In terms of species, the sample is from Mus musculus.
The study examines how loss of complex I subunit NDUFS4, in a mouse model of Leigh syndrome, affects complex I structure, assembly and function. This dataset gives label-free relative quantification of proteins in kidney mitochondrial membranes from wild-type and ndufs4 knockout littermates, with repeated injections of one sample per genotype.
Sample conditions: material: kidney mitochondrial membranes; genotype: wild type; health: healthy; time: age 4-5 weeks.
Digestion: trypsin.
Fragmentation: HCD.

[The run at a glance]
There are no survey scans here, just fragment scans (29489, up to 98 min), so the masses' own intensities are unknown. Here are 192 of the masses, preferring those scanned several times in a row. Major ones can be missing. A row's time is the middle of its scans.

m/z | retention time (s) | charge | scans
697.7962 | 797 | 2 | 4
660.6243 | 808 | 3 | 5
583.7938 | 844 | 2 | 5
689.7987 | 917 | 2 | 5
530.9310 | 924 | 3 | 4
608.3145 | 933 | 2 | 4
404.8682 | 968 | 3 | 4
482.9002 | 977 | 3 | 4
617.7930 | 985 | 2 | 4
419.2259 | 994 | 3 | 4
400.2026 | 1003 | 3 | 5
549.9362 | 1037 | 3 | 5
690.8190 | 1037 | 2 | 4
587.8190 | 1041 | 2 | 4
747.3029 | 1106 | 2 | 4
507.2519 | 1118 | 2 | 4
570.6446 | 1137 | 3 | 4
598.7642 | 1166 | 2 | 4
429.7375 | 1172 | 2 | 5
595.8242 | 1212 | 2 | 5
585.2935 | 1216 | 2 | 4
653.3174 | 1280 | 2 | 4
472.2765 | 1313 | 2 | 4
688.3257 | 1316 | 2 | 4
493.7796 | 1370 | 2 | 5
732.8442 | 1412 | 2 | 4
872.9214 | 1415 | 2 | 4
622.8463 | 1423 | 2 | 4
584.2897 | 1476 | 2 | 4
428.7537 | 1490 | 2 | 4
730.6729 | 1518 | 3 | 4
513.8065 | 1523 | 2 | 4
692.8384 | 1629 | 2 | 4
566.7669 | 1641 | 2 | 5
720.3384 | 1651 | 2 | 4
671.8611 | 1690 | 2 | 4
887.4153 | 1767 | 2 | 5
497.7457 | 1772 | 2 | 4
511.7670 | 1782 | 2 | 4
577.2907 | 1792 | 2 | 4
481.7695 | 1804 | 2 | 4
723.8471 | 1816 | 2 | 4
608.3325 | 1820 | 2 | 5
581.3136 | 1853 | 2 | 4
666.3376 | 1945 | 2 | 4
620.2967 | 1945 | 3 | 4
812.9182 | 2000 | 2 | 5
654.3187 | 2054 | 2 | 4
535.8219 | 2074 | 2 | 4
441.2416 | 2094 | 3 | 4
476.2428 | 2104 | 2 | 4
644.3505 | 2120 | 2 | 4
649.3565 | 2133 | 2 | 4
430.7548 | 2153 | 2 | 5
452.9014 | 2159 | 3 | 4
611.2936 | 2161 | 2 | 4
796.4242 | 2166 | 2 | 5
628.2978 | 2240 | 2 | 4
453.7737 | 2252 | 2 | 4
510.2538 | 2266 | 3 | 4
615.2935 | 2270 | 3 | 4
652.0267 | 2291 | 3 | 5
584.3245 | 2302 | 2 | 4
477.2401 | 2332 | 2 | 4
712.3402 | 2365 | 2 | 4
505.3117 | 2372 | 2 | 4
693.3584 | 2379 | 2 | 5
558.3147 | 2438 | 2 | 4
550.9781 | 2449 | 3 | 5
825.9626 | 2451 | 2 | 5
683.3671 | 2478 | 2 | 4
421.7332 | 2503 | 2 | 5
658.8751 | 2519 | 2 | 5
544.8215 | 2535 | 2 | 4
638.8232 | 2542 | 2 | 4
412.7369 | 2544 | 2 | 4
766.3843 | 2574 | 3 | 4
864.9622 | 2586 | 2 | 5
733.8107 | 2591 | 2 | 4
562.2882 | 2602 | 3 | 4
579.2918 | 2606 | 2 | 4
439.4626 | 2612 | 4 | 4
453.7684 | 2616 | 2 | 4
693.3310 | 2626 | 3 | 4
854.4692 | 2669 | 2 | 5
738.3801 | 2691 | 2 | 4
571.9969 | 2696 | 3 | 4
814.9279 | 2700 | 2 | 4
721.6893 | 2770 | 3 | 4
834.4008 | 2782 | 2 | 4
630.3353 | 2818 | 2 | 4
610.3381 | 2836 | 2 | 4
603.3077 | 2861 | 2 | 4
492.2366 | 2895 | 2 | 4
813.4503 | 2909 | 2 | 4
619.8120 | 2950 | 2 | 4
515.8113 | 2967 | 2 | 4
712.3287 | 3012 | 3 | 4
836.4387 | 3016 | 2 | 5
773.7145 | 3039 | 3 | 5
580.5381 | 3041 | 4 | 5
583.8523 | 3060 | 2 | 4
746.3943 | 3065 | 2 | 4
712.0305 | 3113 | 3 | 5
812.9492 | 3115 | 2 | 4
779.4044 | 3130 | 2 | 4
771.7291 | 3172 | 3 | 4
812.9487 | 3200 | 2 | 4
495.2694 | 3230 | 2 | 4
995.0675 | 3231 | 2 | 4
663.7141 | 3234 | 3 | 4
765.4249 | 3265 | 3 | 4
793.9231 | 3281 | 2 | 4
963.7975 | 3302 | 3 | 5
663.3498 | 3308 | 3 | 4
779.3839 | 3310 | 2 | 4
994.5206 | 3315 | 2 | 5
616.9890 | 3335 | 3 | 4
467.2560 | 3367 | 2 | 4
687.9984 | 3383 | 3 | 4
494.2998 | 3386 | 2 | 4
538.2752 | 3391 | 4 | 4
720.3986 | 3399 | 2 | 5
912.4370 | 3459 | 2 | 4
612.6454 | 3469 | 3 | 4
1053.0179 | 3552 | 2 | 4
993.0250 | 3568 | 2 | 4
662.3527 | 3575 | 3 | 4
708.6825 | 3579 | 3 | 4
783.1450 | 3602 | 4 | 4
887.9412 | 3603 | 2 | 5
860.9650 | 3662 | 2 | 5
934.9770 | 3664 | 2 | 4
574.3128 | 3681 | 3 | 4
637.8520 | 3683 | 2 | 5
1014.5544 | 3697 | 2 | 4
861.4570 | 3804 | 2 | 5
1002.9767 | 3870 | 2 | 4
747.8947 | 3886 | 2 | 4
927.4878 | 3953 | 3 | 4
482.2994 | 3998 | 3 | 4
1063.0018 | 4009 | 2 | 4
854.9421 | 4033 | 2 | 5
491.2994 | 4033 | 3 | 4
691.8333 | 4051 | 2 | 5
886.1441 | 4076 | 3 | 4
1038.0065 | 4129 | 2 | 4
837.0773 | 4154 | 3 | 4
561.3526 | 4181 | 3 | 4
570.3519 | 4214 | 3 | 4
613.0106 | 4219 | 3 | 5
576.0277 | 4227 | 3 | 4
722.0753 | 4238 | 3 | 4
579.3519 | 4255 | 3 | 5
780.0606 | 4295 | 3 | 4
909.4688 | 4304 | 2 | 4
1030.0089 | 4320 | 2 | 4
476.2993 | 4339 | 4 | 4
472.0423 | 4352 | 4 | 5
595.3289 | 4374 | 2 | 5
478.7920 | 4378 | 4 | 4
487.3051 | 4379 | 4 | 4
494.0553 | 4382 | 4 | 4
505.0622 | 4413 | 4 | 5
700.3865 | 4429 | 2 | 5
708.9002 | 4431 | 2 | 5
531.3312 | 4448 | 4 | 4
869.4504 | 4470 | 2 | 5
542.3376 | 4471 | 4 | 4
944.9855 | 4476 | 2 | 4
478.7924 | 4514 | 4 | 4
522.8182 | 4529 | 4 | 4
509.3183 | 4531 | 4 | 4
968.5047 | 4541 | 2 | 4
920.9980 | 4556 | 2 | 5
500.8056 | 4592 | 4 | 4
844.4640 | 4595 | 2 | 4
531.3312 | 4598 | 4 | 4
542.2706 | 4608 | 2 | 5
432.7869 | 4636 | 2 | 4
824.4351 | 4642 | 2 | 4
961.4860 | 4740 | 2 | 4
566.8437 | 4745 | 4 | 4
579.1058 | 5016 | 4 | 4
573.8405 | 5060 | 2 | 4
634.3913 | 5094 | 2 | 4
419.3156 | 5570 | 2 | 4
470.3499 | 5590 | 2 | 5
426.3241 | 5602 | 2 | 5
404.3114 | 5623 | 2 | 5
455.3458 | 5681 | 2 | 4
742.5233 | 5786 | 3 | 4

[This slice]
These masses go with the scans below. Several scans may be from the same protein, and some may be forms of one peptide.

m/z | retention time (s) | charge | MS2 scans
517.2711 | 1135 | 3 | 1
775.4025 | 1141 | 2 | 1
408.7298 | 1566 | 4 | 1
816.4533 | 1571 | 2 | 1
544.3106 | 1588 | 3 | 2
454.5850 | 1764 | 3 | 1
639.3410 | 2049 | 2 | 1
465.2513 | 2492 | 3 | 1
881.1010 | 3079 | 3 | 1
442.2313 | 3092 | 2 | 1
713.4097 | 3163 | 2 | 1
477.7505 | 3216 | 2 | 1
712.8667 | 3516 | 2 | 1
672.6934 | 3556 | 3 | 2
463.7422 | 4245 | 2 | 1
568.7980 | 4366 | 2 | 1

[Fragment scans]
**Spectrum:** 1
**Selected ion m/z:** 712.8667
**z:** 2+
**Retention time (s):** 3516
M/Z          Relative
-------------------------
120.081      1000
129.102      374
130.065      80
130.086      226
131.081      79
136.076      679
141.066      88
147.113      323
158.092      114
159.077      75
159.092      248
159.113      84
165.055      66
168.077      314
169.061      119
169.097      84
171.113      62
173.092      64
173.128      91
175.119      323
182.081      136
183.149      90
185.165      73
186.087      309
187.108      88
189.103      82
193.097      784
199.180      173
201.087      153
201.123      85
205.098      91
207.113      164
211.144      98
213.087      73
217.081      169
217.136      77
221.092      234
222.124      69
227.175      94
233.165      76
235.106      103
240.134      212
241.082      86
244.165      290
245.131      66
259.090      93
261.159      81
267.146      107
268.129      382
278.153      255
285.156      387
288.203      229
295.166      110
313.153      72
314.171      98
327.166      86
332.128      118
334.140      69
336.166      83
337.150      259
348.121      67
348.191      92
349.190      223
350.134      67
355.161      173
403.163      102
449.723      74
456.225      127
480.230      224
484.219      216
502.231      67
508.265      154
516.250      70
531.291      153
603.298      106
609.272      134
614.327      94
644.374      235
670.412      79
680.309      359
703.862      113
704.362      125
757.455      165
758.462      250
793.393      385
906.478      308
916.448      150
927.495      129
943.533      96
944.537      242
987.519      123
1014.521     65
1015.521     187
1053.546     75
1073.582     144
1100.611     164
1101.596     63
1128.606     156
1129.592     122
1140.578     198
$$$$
Annotated peaks: 147.113 y1; 278.153 y2; 349.190 y3; 480.230 y4; 609.272 y5; 680.309 y6; 793.393 y7; 906.478 y8; 1053.546 y9; 1140.578 y10; 186.087 b2; 285.156 b3; 129.102 y1-18; 130.086 y1-17; 168.077 b2-18; 169.061 b2-17; 267.146 b3-18; 268.129 b3-17; 355.161 b4-17; 502.231 b5-17; 614.327 b6-18; 927.495 b9-18; 158.092 a2; 703.862 p-18^2; 314.171 internal-LAE; 332.128 internal-AEM; 348.191 internal-SFL; 403.163 internal-AEMA; 120.081 F immonium; 704.362 p-18^2 iso1
Call: QGVSFLLAEMAMK
Reliability: very high, 99%
Other candidates: none

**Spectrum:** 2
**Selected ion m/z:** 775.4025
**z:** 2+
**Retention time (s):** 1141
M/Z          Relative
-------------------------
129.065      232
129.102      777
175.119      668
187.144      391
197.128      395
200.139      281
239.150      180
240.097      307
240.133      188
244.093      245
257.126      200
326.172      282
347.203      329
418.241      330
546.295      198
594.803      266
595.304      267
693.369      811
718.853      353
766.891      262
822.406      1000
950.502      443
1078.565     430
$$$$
Annotated peaks: 175.119 y1; 347.203 y3; 418.241 y4; 546.295 y5; 693.369 y6; 822.406 y7; 950.502 y8; 1078.565 y9; 718.853 y12^2; 594.803 y10-18^2; 595.304 y10-17^2; 197.128 b2-18; 326.172 b3-18; 187.144 a2; 766.891 p-17^2; 257.126 internal-QQ
Call: LTEQQKEFQATAR
Reliability: very high, 99%
Other candidates: none

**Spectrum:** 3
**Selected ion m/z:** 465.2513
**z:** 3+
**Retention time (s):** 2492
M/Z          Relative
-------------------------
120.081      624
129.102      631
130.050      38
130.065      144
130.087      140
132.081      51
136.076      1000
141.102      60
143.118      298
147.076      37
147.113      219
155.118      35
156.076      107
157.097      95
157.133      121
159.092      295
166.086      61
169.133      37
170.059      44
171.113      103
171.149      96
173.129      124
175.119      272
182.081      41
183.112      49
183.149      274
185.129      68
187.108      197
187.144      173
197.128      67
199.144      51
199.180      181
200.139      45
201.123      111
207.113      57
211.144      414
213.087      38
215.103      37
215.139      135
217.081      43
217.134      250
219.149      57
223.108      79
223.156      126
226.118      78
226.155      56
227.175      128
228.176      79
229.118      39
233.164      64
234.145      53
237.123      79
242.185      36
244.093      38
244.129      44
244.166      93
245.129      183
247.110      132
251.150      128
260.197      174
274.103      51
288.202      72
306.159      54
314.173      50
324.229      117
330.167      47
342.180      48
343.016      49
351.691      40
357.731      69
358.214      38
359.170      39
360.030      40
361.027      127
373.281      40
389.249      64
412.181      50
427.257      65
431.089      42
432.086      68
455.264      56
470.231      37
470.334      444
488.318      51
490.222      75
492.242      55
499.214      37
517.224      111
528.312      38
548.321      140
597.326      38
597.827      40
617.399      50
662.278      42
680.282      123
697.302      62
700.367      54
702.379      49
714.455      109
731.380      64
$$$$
Annotated peaks: 147.113 y1; 260.197 y2; 373.281 y3; 187.144 y3^2; 470.334 y4; 617.399 y5; 714.455 y6; 357.731 y6^2; 244.129 b2; 166.086 b3^2; 517.224 b5; 680.282 b6; 129.102 y1-18; 130.087 y1-17; 242.185 y2-18; 226.118 b2-18; 499.214 b5-18; 662.278 b6-18; 274.103 internal-SGE; 324.229 internal-PLI; 342.180 internal-PFP; 358.214 internal-FPL; 455.264 internal-PFPL; 120.081 F immonium; 136.076 Y immonium
Call: DKSGEYPFPLIK
Reliability: very high, 99%
Other candidates: none

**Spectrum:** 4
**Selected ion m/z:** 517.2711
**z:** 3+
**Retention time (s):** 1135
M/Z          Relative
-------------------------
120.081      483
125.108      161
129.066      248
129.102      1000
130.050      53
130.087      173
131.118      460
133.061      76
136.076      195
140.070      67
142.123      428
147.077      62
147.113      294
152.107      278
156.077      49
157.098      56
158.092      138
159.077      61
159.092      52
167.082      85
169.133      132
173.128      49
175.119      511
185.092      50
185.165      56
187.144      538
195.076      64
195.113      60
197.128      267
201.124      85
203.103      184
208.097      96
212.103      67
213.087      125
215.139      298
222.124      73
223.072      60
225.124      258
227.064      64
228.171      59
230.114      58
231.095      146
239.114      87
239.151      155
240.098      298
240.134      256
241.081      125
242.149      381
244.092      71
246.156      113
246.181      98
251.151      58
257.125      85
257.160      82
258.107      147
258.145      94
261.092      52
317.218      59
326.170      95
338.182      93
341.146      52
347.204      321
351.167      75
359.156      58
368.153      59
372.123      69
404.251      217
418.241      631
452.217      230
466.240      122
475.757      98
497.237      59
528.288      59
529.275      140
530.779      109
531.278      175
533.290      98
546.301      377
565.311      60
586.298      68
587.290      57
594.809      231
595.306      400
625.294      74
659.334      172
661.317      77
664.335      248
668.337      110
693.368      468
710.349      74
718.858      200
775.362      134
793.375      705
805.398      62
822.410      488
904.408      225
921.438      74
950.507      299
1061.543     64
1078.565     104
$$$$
The same neutral mass as scan 2, in a different charge state and at about the same time. Recurring here: scan 2's y3, y4, y5, y6, y7, y8, y9 and y12^2.
Annotated peaks: 175.119 y1; 246.156 y2; 347.204 y3; 418.241 y4; 546.301 y5; 693.368 y6; 822.410 y7; 950.507 y8; 475.757 y8^2; 1078.565 y9; 668.337 y11^2; 718.858 y12^2; 215.139 b2; 158.092 y1-17; 528.288 y5-18; 529.275 y5-17; 338.182 y6-18^2; 1061.543 y9-17; 530.779 y9-18^2; 531.278 y9-17^2; 594.809 y10-18^2; 595.306 y10-17^2; 659.334 y11-18^2; 710.349 y12-17^2; 197.128 b2-18; 326.170 b3-18; 187.144 a2; 203.103 internal-TE-28; 213.087 internal-TE-18; 230.114 internal-EQ-28; 231.095 internal-TE; 240.098 internal-EQ-18; 240.134 internal-KE-18; 257.125 internal-QQ; 257.160 internal-QK; 258.107 internal-EQ; 258.145 internal-KE; 341.146 internal-TEQ-18; 359.156 internal-TEQ; 120.081 F immonium
Call: LTEQQKEFQATAR
Reliability: very high, 99%
Other candidates: none

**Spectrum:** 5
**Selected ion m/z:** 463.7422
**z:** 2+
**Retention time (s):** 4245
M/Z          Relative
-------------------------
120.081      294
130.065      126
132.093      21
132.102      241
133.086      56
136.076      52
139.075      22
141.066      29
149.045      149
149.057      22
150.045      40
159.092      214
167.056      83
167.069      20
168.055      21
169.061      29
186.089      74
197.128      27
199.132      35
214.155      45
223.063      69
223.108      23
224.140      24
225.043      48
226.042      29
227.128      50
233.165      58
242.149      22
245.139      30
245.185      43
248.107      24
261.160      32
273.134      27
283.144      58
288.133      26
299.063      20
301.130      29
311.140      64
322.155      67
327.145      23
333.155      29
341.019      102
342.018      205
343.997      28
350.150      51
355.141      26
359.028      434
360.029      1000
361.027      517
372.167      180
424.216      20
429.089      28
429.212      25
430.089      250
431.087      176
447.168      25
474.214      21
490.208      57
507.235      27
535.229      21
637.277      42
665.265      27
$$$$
Annotated peaks: 132.102 y1; 245.185 y2; 186.089 b2; 372.167 b3; 535.229 b4; 169.061 b2-17; 355.141 b3-17; 665.265 b5-17; 507.235 a4; 120.081 F immonium; 136.076 Y immonium; 159.092 W immonium
Call: ANWYFLL
Reliability: low, 55%
Other candidates: none

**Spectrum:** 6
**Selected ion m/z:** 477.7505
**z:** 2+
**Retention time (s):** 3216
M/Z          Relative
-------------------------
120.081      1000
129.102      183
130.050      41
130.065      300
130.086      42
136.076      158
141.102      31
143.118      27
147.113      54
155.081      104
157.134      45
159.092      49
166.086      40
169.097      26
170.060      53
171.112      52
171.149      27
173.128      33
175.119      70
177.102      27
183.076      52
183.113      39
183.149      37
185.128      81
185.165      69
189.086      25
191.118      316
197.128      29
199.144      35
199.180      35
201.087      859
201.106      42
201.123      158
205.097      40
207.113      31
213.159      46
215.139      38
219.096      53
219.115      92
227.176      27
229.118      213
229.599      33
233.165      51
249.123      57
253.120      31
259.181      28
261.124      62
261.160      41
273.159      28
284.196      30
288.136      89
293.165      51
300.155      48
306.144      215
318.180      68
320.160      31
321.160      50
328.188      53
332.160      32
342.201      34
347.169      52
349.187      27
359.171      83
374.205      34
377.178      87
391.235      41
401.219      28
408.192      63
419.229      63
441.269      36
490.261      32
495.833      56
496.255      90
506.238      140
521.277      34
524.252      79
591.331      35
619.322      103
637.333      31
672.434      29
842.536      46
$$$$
Annotated peaks: 219.096 y2; 219.115 b2; 320.160 b3; 377.178 b4; 524.252 b5; 637.333 b6; 201.087 y2-18; 300.155 y3-18; 201.106 b2-18; 359.171 b4-18; 506.238 b5-18; 619.322 b6-18; 191.118 a2; 349.187 a4; 496.255 a5; 177.102 internal-GF-28; 185.165 internal-IV-28; 201.123 internal-VE-28; 205.097 internal-GF; 213.159 internal-IV; 229.118 internal-VE; 233.165 internal-FI-28; 249.123 internal-FT; 261.160 internal-FI; 288.136 internal-FTG-18; 306.144 internal-FTG; 318.180 internal-GFI; 342.201 internal-IVE; 419.229 internal-TGFI; 120.081 F immonium
Call: AFTGFIVEA
Reliability: very high, 98%
Other candidates: none

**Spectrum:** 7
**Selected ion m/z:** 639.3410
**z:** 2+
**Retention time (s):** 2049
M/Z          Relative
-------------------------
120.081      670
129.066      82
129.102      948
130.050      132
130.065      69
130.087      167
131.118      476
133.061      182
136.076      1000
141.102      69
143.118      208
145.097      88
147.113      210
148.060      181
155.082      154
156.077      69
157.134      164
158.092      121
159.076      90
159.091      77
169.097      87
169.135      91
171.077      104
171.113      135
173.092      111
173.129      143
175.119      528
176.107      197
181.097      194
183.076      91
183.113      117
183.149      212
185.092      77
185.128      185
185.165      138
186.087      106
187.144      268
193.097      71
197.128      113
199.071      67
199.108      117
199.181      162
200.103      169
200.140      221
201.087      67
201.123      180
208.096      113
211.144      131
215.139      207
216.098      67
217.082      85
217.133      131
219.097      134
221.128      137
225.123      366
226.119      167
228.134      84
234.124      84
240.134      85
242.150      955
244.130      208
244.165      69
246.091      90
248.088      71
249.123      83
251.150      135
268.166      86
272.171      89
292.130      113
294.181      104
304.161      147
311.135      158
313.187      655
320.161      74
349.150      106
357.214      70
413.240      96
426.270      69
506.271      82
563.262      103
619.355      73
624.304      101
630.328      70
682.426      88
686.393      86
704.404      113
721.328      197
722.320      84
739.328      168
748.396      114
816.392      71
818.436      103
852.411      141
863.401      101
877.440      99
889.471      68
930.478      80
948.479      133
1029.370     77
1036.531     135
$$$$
Annotated peaks: 148.060 y1; 219.097 y2; 624.304 y5; 739.328 y6; 852.411 y7; 1036.531 y9; 242.150 b2; 313.187 b3; 426.270 b4; 130.050 y1-18; 201.087 y2-18; 225.123 b2-17; 349.150 internal-YNA; 357.214 internal-LDK; 413.240 internal-ALLD; 136.076 Y immonium
Call: IQALLDKYNAE
Reliability: very high, 99%
Other candidates: none

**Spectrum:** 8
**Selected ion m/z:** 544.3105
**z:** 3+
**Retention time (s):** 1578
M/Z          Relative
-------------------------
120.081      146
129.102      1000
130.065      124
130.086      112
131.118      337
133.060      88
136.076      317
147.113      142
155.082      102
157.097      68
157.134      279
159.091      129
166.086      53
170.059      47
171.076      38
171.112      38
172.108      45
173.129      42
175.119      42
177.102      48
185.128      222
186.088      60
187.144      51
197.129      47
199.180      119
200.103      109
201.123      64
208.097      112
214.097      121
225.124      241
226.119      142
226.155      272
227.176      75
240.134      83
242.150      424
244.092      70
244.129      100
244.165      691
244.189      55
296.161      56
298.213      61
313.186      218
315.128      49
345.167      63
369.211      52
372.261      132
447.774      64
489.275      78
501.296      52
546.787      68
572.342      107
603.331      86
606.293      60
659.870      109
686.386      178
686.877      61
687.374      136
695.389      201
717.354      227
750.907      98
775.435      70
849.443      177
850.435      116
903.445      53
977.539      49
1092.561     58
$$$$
Compared with scan 7, the neutral mass is about 353.24 Da heavier. Shared peaks include that scan's b2 and b3. Moved by the same mass: scan 7's y1 to 501.296 (y4 here), y2 to 572.342 (y5 here), y5 to 977.539 (y8 here), y6 to 1092.561 (y9 here).
Annotated peaks: 147.113 y1; 244.165 y2; 372.261 y3; 501.296 y4; 572.342 y5; 686.386 y6; 849.443 y7; 977.539 y8; 489.275 y8^2; 1092.561 y9; 546.787 y9^2; 603.331 y10^2; 659.870 y11^2; 695.389 y12^2; 242.150 b2; 313.186 b3; 129.102 y1-18; 130.086 y1-17; 226.155 y2-18; 686.877 y12-17^2; 750.907 y13-17^2; 225.124 b2-17; 296.161 b3-17; 157.134 internal-AL-28; 172.108 internal-QA-28; 185.128 internal-AL; 186.088 internal-NA; 199.180 internal-LL-28; 200.103 internal-QA; 227.176 internal-LL; 244.129 internal-DK; 298.213 internal-ALL; 315.128 internal-NAE; 136.076 Y immonium
Call: IQALLDKYNAEKPK
Reliability: very high, 99%
Other candidates: none

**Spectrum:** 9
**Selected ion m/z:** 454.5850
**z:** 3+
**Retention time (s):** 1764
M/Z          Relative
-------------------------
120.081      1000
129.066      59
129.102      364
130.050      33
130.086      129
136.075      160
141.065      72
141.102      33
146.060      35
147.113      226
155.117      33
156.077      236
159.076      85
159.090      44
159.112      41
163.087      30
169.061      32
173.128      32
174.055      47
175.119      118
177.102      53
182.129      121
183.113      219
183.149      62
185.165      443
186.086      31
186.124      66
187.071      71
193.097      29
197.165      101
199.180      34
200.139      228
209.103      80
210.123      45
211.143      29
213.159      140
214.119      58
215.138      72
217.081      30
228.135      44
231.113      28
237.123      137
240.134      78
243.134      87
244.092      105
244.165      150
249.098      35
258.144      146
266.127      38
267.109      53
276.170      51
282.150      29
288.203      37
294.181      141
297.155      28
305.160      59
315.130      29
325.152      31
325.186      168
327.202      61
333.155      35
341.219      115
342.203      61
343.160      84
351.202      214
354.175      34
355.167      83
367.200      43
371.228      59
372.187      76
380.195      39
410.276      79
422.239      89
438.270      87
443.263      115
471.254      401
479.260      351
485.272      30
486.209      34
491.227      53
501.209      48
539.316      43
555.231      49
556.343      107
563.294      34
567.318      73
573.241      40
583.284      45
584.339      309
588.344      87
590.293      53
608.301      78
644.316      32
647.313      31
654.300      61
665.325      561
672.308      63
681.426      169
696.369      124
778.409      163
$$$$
Annotated peaks: 147.113 y1; 294.181 y2; 351.202 y3; 422.239 y4; 479.260 y5; 240.134 y5^2; 608.301 y6; 665.325 y7; 778.409 y8; 258.144 b2; 372.187 b3; 471.254 b4; 584.339 b5; 129.102 y1-18; 130.086 y1-17; 276.170 y2-18; 590.293 y6-18; 647.313 y7-18; 354.175 b3-18; 567.318 b5-17; 443.263 a4; 556.343 a5; 129.066 internal-GA; 159.076 internal-GE-28; 169.061 internal-GE-18; 185.165 internal-VL-28; 186.086 internal-GAG; 186.124 internal-NV-28; 187.071 internal-GE; 213.159 internal-VL; 214.119 internal-NV; 244.092 internal-EN; 315.130 internal-GEGA; 325.152 internal-ENV-18; 327.202 internal-NVL; 333.155 internal-GAGF; 343.160 internal-ENV; 120.081 F immonium
Call: KENVLIGEGAGFK
Reliability: very high, 99%
Other candidates: none

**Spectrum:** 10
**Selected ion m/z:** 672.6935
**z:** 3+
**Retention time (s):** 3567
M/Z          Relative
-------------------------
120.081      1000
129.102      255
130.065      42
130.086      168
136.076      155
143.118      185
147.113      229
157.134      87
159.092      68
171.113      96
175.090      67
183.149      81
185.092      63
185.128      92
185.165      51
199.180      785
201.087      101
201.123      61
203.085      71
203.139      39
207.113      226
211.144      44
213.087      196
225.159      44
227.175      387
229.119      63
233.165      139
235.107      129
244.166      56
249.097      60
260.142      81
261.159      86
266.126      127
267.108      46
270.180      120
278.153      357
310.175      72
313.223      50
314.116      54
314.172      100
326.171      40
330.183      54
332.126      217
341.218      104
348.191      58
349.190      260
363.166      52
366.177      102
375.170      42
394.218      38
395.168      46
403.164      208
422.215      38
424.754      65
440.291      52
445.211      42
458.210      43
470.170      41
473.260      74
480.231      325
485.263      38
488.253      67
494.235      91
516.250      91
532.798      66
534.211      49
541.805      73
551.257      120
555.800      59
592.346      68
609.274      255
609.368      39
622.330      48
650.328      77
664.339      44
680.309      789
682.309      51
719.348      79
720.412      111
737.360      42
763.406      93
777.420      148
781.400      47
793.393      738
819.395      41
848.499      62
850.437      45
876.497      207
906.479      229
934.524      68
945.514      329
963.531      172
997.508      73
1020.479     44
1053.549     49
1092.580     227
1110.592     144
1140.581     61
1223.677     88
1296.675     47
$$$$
Compared with scan 1, the neutral mass is about 591.34 Da heavier. Shared peaks include that scan's y3, y4, y5, y6, y7, y8, y9 and y10. Moved by the same mass: scan 1's b2 to 777.420 (b7 here), b3 to 876.497 (b8 here).
Annotated peaks: 147.113 y1; 278.153 y2; 349.190 y3; 480.231 y4; 609.274 y5; 680.309 y6; 793.393 y7; 906.479 y8; 1053.549 y9; 1140.581 y10; 1296.675 y12; 781.400 y14^2; 227.175 b2; 592.346 b5; 720.412 b6; 777.420 b7; 876.497 b8; 963.531 b9; 1110.592 b10; 555.800 b10^2; 1223.677 b11; 129.102 y1-18; 130.086 y1-17; 260.142 y2-18; 945.514 b9-18; 473.260 b9-18^2; 1092.580 b10-18; 199.180 a2; 848.499 a8; 157.134 internal-LA-28; 175.090 internal-MA-28; 185.128 internal-LA; 201.087 internal-AE; 201.123 internal-VE-28; 203.085 internal-MA; 207.113 internal-SF-28; 229.119 internal-VE; 233.165 internal-FL-28; 235.107 internal-SF; 249.097 internal-EH-18; 261.159 internal-FL; 266.126 internal-HQ; 267.108 internal-EH; 314.116 internal-AEM-18; 314.172 internal-LAE; 330.183 internal-SFL-18; 332.126 internal-AEM; 348.191 internal-SFL; 366.177 internal-VEH; 395.168 internal-EHQ; 403.164 internal-AEMA; 422.215 internal-HQGV; 445.211 internal-LAEM; 494.235 internal-VEHQ; 120.081 F immonium
Call: LLVEHQGVSFLLAEMAMK
Reliability: very high, 99%
Other candidates: none

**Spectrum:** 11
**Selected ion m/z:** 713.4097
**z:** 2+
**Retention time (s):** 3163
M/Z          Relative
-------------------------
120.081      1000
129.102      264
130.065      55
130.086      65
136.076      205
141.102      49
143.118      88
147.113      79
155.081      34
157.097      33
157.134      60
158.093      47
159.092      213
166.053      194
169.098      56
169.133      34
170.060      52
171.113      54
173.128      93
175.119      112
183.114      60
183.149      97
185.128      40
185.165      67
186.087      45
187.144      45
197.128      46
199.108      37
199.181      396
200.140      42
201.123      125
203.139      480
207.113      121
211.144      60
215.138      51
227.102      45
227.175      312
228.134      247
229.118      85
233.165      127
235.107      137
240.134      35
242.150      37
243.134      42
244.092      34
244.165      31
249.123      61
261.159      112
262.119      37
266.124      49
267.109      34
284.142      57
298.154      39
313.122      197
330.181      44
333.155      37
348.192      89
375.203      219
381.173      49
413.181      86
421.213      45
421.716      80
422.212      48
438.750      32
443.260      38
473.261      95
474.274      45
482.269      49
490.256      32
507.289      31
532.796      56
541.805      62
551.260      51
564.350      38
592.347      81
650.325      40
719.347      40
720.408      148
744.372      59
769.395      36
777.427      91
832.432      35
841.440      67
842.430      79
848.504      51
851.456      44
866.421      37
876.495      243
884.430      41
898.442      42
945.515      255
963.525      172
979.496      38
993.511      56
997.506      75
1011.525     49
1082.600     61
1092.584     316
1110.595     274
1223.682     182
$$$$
Compared with scan 10, the neutral mass is about 590.25 Da lighter. Recurring here: that scan's b2, b5, b6, b7, b8, b9, b10 and b11. Shifted by that mass: scan 10's y7 to 203.139 (y2 here).
Annotated peaks: 203.139 y2; 227.175 b2; 592.347 b5; 720.408 b6; 777.427 b7; 876.495 b8; 438.750 b8^2; 963.525 b9; 482.269 b9^2; 1110.595 b10; 1223.682 b11; 185.128 y2-18; 945.515 b9-18; 473.261 b9-18^2; 1092.584 b10-18; 199.181 a2; 564.350 a5; 848.504 a8; 1082.600 a10; 129.102 internal-GV-28; 157.097 internal-GV; 158.093 internal-QG-28; 186.087 internal-QG; 201.123 internal-VE-28; 207.113 internal-SF-28; 229.118 internal-VE; 233.165 internal-FL-28; 235.107 internal-SF; 261.159 internal-FL; 266.124 internal-HQ; 267.109 internal-EH; 330.181 internal-SFL-18; 348.192 internal-SFL; 422.212 internal-HQGV; 120.081 F immonium
Call: LLVEHQGVSFLLA
Reliability: very high, 99%
Other candidates: none

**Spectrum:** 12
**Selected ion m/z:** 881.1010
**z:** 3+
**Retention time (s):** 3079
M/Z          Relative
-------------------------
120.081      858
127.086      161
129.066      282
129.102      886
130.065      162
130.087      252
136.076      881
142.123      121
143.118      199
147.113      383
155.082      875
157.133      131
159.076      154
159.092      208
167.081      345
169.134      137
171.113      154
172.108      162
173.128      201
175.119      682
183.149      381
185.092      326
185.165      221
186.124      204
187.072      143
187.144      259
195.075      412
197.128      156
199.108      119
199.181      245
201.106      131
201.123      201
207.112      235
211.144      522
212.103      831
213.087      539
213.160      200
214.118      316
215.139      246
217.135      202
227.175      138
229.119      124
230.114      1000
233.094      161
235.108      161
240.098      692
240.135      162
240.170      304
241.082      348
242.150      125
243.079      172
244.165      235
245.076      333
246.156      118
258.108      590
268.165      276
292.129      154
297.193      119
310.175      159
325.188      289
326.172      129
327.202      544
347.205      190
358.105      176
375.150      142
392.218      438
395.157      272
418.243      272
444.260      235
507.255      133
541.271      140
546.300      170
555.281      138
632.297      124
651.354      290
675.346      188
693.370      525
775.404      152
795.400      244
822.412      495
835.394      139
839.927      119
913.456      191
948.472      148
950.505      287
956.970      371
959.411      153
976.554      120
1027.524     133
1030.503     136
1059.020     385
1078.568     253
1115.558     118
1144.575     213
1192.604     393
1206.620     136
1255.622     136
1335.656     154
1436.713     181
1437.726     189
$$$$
Against scan 4, the neutral mass is about 1091.49 Da heavier. Recurring here: scan 4's y2, y3, y4, y5, y6, y7, y8 and y9.
Annotated peaks: 175.119 y1; 246.156 y2; 347.205 y3; 418.243 y4; 546.300 y5; 693.370 y6; 822.412 y7; 950.505 y8; 1078.568 y9; 1206.620 y10; 1335.656 y11; 1436.713 y12; 775.404 y13^2; 839.927 y14^2; 913.456 y15^2; 956.970 y16^2; 1030.503 y17^2; 1059.020 y18^2; 1115.558 y19^2; 1192.604 y21^2; 795.400 y21^3; 258.108 b2; 675.346 y6-18; 948.472 y16-17^2; 240.098 b2-18; 241.082 b2-17; 395.157 b4-17; 507.255 b5-18; 230.114 a2; 268.165 internal-PGL; 292.129 internal-GFS; 325.188 internal-PGLG; 120.081 F immonium; 1437.726 y12 iso1
Call: QEPGLGFSFELTEQQKEFQATAR
Reliability: very high, 99%
Other candidates: none

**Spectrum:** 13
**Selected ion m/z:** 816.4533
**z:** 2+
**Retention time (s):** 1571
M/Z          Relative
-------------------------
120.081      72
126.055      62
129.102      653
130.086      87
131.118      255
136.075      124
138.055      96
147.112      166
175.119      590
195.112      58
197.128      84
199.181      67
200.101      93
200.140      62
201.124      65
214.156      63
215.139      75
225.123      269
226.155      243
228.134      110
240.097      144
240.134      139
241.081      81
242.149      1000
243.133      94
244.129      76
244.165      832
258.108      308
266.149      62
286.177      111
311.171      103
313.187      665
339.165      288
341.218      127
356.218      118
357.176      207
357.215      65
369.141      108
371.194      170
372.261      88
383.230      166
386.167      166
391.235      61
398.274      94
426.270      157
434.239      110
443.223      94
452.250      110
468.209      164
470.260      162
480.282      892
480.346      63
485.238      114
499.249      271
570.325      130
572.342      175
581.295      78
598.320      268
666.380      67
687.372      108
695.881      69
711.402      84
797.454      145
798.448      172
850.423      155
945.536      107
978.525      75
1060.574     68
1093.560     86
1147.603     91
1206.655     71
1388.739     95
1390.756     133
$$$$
Against scan 8, this peptide measures about 0.98 Da heavier. The peaks in common include scan 8's b2, b3, y1, y2, y3 and y5. Shifted by that mass, divided by the ion's charge: scan 8's y6 to 687.372, y7 to 850.423, y8 to 978.525, y9 to 1093.560, y12^2 to 695.881.
Annotated peaks: 147.112 y1; 244.165 y2; 372.261 y3; 572.342 y5; 687.372 y6; 850.423 y7; 978.525 y8; 1093.560 y9; 1390.756 y12; 695.881 y12^2; 242.149 b2; 313.187 b3; 426.270 b4; 945.536 b8; 1060.574 b9; 1388.739 b12; 129.102 y1-18; 130.086 y1-17; 226.155 y2-18; 225.123 b2-17; 383.230 b7-17^2; 214.156 a2; 398.274 a4; 357.215 internal-LDK; 136.075 Y immonium
Call: IQALLDKYN(+0.98)AEKPK
Reliability: very high, 99%
Other candidates: none

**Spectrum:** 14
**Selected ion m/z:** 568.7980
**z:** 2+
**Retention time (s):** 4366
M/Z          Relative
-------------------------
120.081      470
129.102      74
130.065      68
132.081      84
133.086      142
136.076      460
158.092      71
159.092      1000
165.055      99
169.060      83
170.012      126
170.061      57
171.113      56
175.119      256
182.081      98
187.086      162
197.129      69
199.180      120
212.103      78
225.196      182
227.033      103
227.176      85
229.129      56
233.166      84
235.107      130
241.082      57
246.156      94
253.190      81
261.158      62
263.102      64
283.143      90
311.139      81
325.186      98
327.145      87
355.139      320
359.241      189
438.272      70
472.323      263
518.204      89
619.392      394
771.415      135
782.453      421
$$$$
Annotated peaks: 175.119 y1; 246.156 y2; 359.241 y3; 472.323 y4; 619.392 y5; 782.453 y6; 169.060 b2; 355.139 b3; 518.204 b4; 158.092 y1-17; 229.129 y2-17; 327.145 a3; 199.180 internal-LL-28; 227.176 internal-LL; 233.166 internal-FL-28; 261.158 internal-FL; 283.143 internal-YF-28; 311.139 internal-YF; 120.081 F immonium; 136.076 Y immonium; 159.092 W immonium
Call: AN(-17.03)WYFLLAR
Reliability: moderate, 75%
Other candidates: none

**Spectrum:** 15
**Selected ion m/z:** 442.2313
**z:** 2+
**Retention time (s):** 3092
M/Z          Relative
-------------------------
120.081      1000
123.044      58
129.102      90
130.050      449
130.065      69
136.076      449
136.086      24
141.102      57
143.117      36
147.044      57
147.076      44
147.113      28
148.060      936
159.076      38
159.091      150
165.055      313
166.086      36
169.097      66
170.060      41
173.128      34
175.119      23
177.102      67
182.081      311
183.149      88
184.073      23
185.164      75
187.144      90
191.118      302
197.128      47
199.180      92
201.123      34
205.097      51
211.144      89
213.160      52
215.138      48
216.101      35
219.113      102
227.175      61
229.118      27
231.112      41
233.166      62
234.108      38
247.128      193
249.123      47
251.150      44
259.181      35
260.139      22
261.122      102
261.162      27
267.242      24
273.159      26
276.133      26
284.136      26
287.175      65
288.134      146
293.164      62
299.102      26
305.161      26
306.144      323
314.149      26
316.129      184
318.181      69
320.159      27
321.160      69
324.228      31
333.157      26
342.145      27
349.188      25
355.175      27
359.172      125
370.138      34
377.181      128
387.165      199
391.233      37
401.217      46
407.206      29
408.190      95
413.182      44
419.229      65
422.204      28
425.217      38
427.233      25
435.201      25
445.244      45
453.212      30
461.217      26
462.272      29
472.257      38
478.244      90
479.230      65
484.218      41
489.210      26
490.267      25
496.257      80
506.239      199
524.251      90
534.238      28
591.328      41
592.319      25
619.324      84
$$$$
Compared with scan 6, this peptide measures about 71.04 Da lighter. The peaks in common include that scan's b2, b3, b4 and b5. Moved by the same mass: that scan's y2 to 148.060 (y1 here).
Annotated peaks: 148.060 y1; 247.128 y2; 219.113 b2; 320.159 b3; 377.181 b4; 524.251 b5; 130.050 y1-18; 229.118 y2-18; 359.172 b4-18; 506.239 b5-18; 619.324 b6-18; 191.118 a2; 349.188 a4; 496.257 a5; 288.134 internal-FTG-18; 306.144 internal-FTG; 318.181 internal-GFI; 419.229 internal-TGFI; 453.212 internal-FTGF; 120.081 F immonium
Call: AFTGFIVE
Reliability: very high, 98%
Other candidates: none

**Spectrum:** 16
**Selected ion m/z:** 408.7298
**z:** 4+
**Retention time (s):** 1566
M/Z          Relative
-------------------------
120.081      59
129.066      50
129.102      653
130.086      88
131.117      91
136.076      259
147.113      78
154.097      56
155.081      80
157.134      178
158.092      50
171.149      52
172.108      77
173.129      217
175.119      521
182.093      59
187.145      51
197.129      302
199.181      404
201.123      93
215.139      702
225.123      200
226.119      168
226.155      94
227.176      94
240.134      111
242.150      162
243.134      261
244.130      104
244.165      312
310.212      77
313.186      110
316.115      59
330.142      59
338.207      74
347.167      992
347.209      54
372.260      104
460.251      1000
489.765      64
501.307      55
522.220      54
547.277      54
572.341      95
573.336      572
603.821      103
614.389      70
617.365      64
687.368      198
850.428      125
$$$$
The same neutral mass as scan 13, at another charge and at about the same time. The peaks in common include that scan's b2, b3, y1, y2, y3, y5, y6 and y7.
Annotated peaks: 147.113 y1; 244.165 y2; 372.260 y3; 501.307 y4; 572.341 y5; 687.368 y6; 850.428 y7; 489.765 y8^2; 547.277 y9^2; 603.821 y10^2; 242.150 b2; 313.186 b3; 129.102 y1-18; 130.086 y1-17; 226.155 y2-18; 225.123 b2-17; 316.115 internal-N(+0.98)AE; 522.220 internal-DKYN(+0.98); 136.076 Y immonium
Call: IQALLDKYN(+0.98)AEKPK
Reliability: very high, 99%
Other candidates: none

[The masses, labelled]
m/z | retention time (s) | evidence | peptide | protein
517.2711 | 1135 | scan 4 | LTEQQKEFQATAR | Acadm
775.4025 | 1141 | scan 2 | LTEQQKEFQATAR | Acadm
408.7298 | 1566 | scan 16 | IQALLDKYN(+0.98)AEKPK | Cat
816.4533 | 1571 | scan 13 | IQALLDKYN(+0.98)AEKPK | Cat
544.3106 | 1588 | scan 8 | IQALLDKYNAEKPK | Cat
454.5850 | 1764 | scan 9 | KENVLIGEGAGFK | Acadm
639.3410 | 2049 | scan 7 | IQALLDKYNAE | Cat
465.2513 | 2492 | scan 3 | DKSGEYPFPLIK | Acadm
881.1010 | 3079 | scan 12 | QEPGLGFSFELTEQQKEFQATAR | Acadm
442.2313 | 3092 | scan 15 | AFTGFIVE | Acadm
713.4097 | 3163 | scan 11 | LLVEHQGVSFLLA | Acadm
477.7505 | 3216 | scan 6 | AFTGFIVEA | Acadm
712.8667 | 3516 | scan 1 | QGVSFLLAEMAMK | Acadm
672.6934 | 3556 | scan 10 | LLVEHQGVSFLLAEMAMK | Acadm
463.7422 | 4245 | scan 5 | ANWYFLL (uncertain) | Acadm, if the peptide is right
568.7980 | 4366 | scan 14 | AN(-17.03)WYFLLAR (uncertain) | Acadm, if the peptide is right

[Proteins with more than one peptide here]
- Scans 1, 2, 3, 4, 6, 9, 10, 11, 12 and 15: 9 peptides of Medium-chain specific acyl-CoA dehydrogenase, mitochondrial (Acadm, P45952). These scans cover residues 31-53, 68-79, 218-226, 259-271 and 312-329 of its 421 residues. Scans 5 and 14 may belong here too.
- Scans 7, 8, 13 and 16: 2 peptides of Catalase (Cat, P24270). These scans cover residues 493-506 of its 527 residues.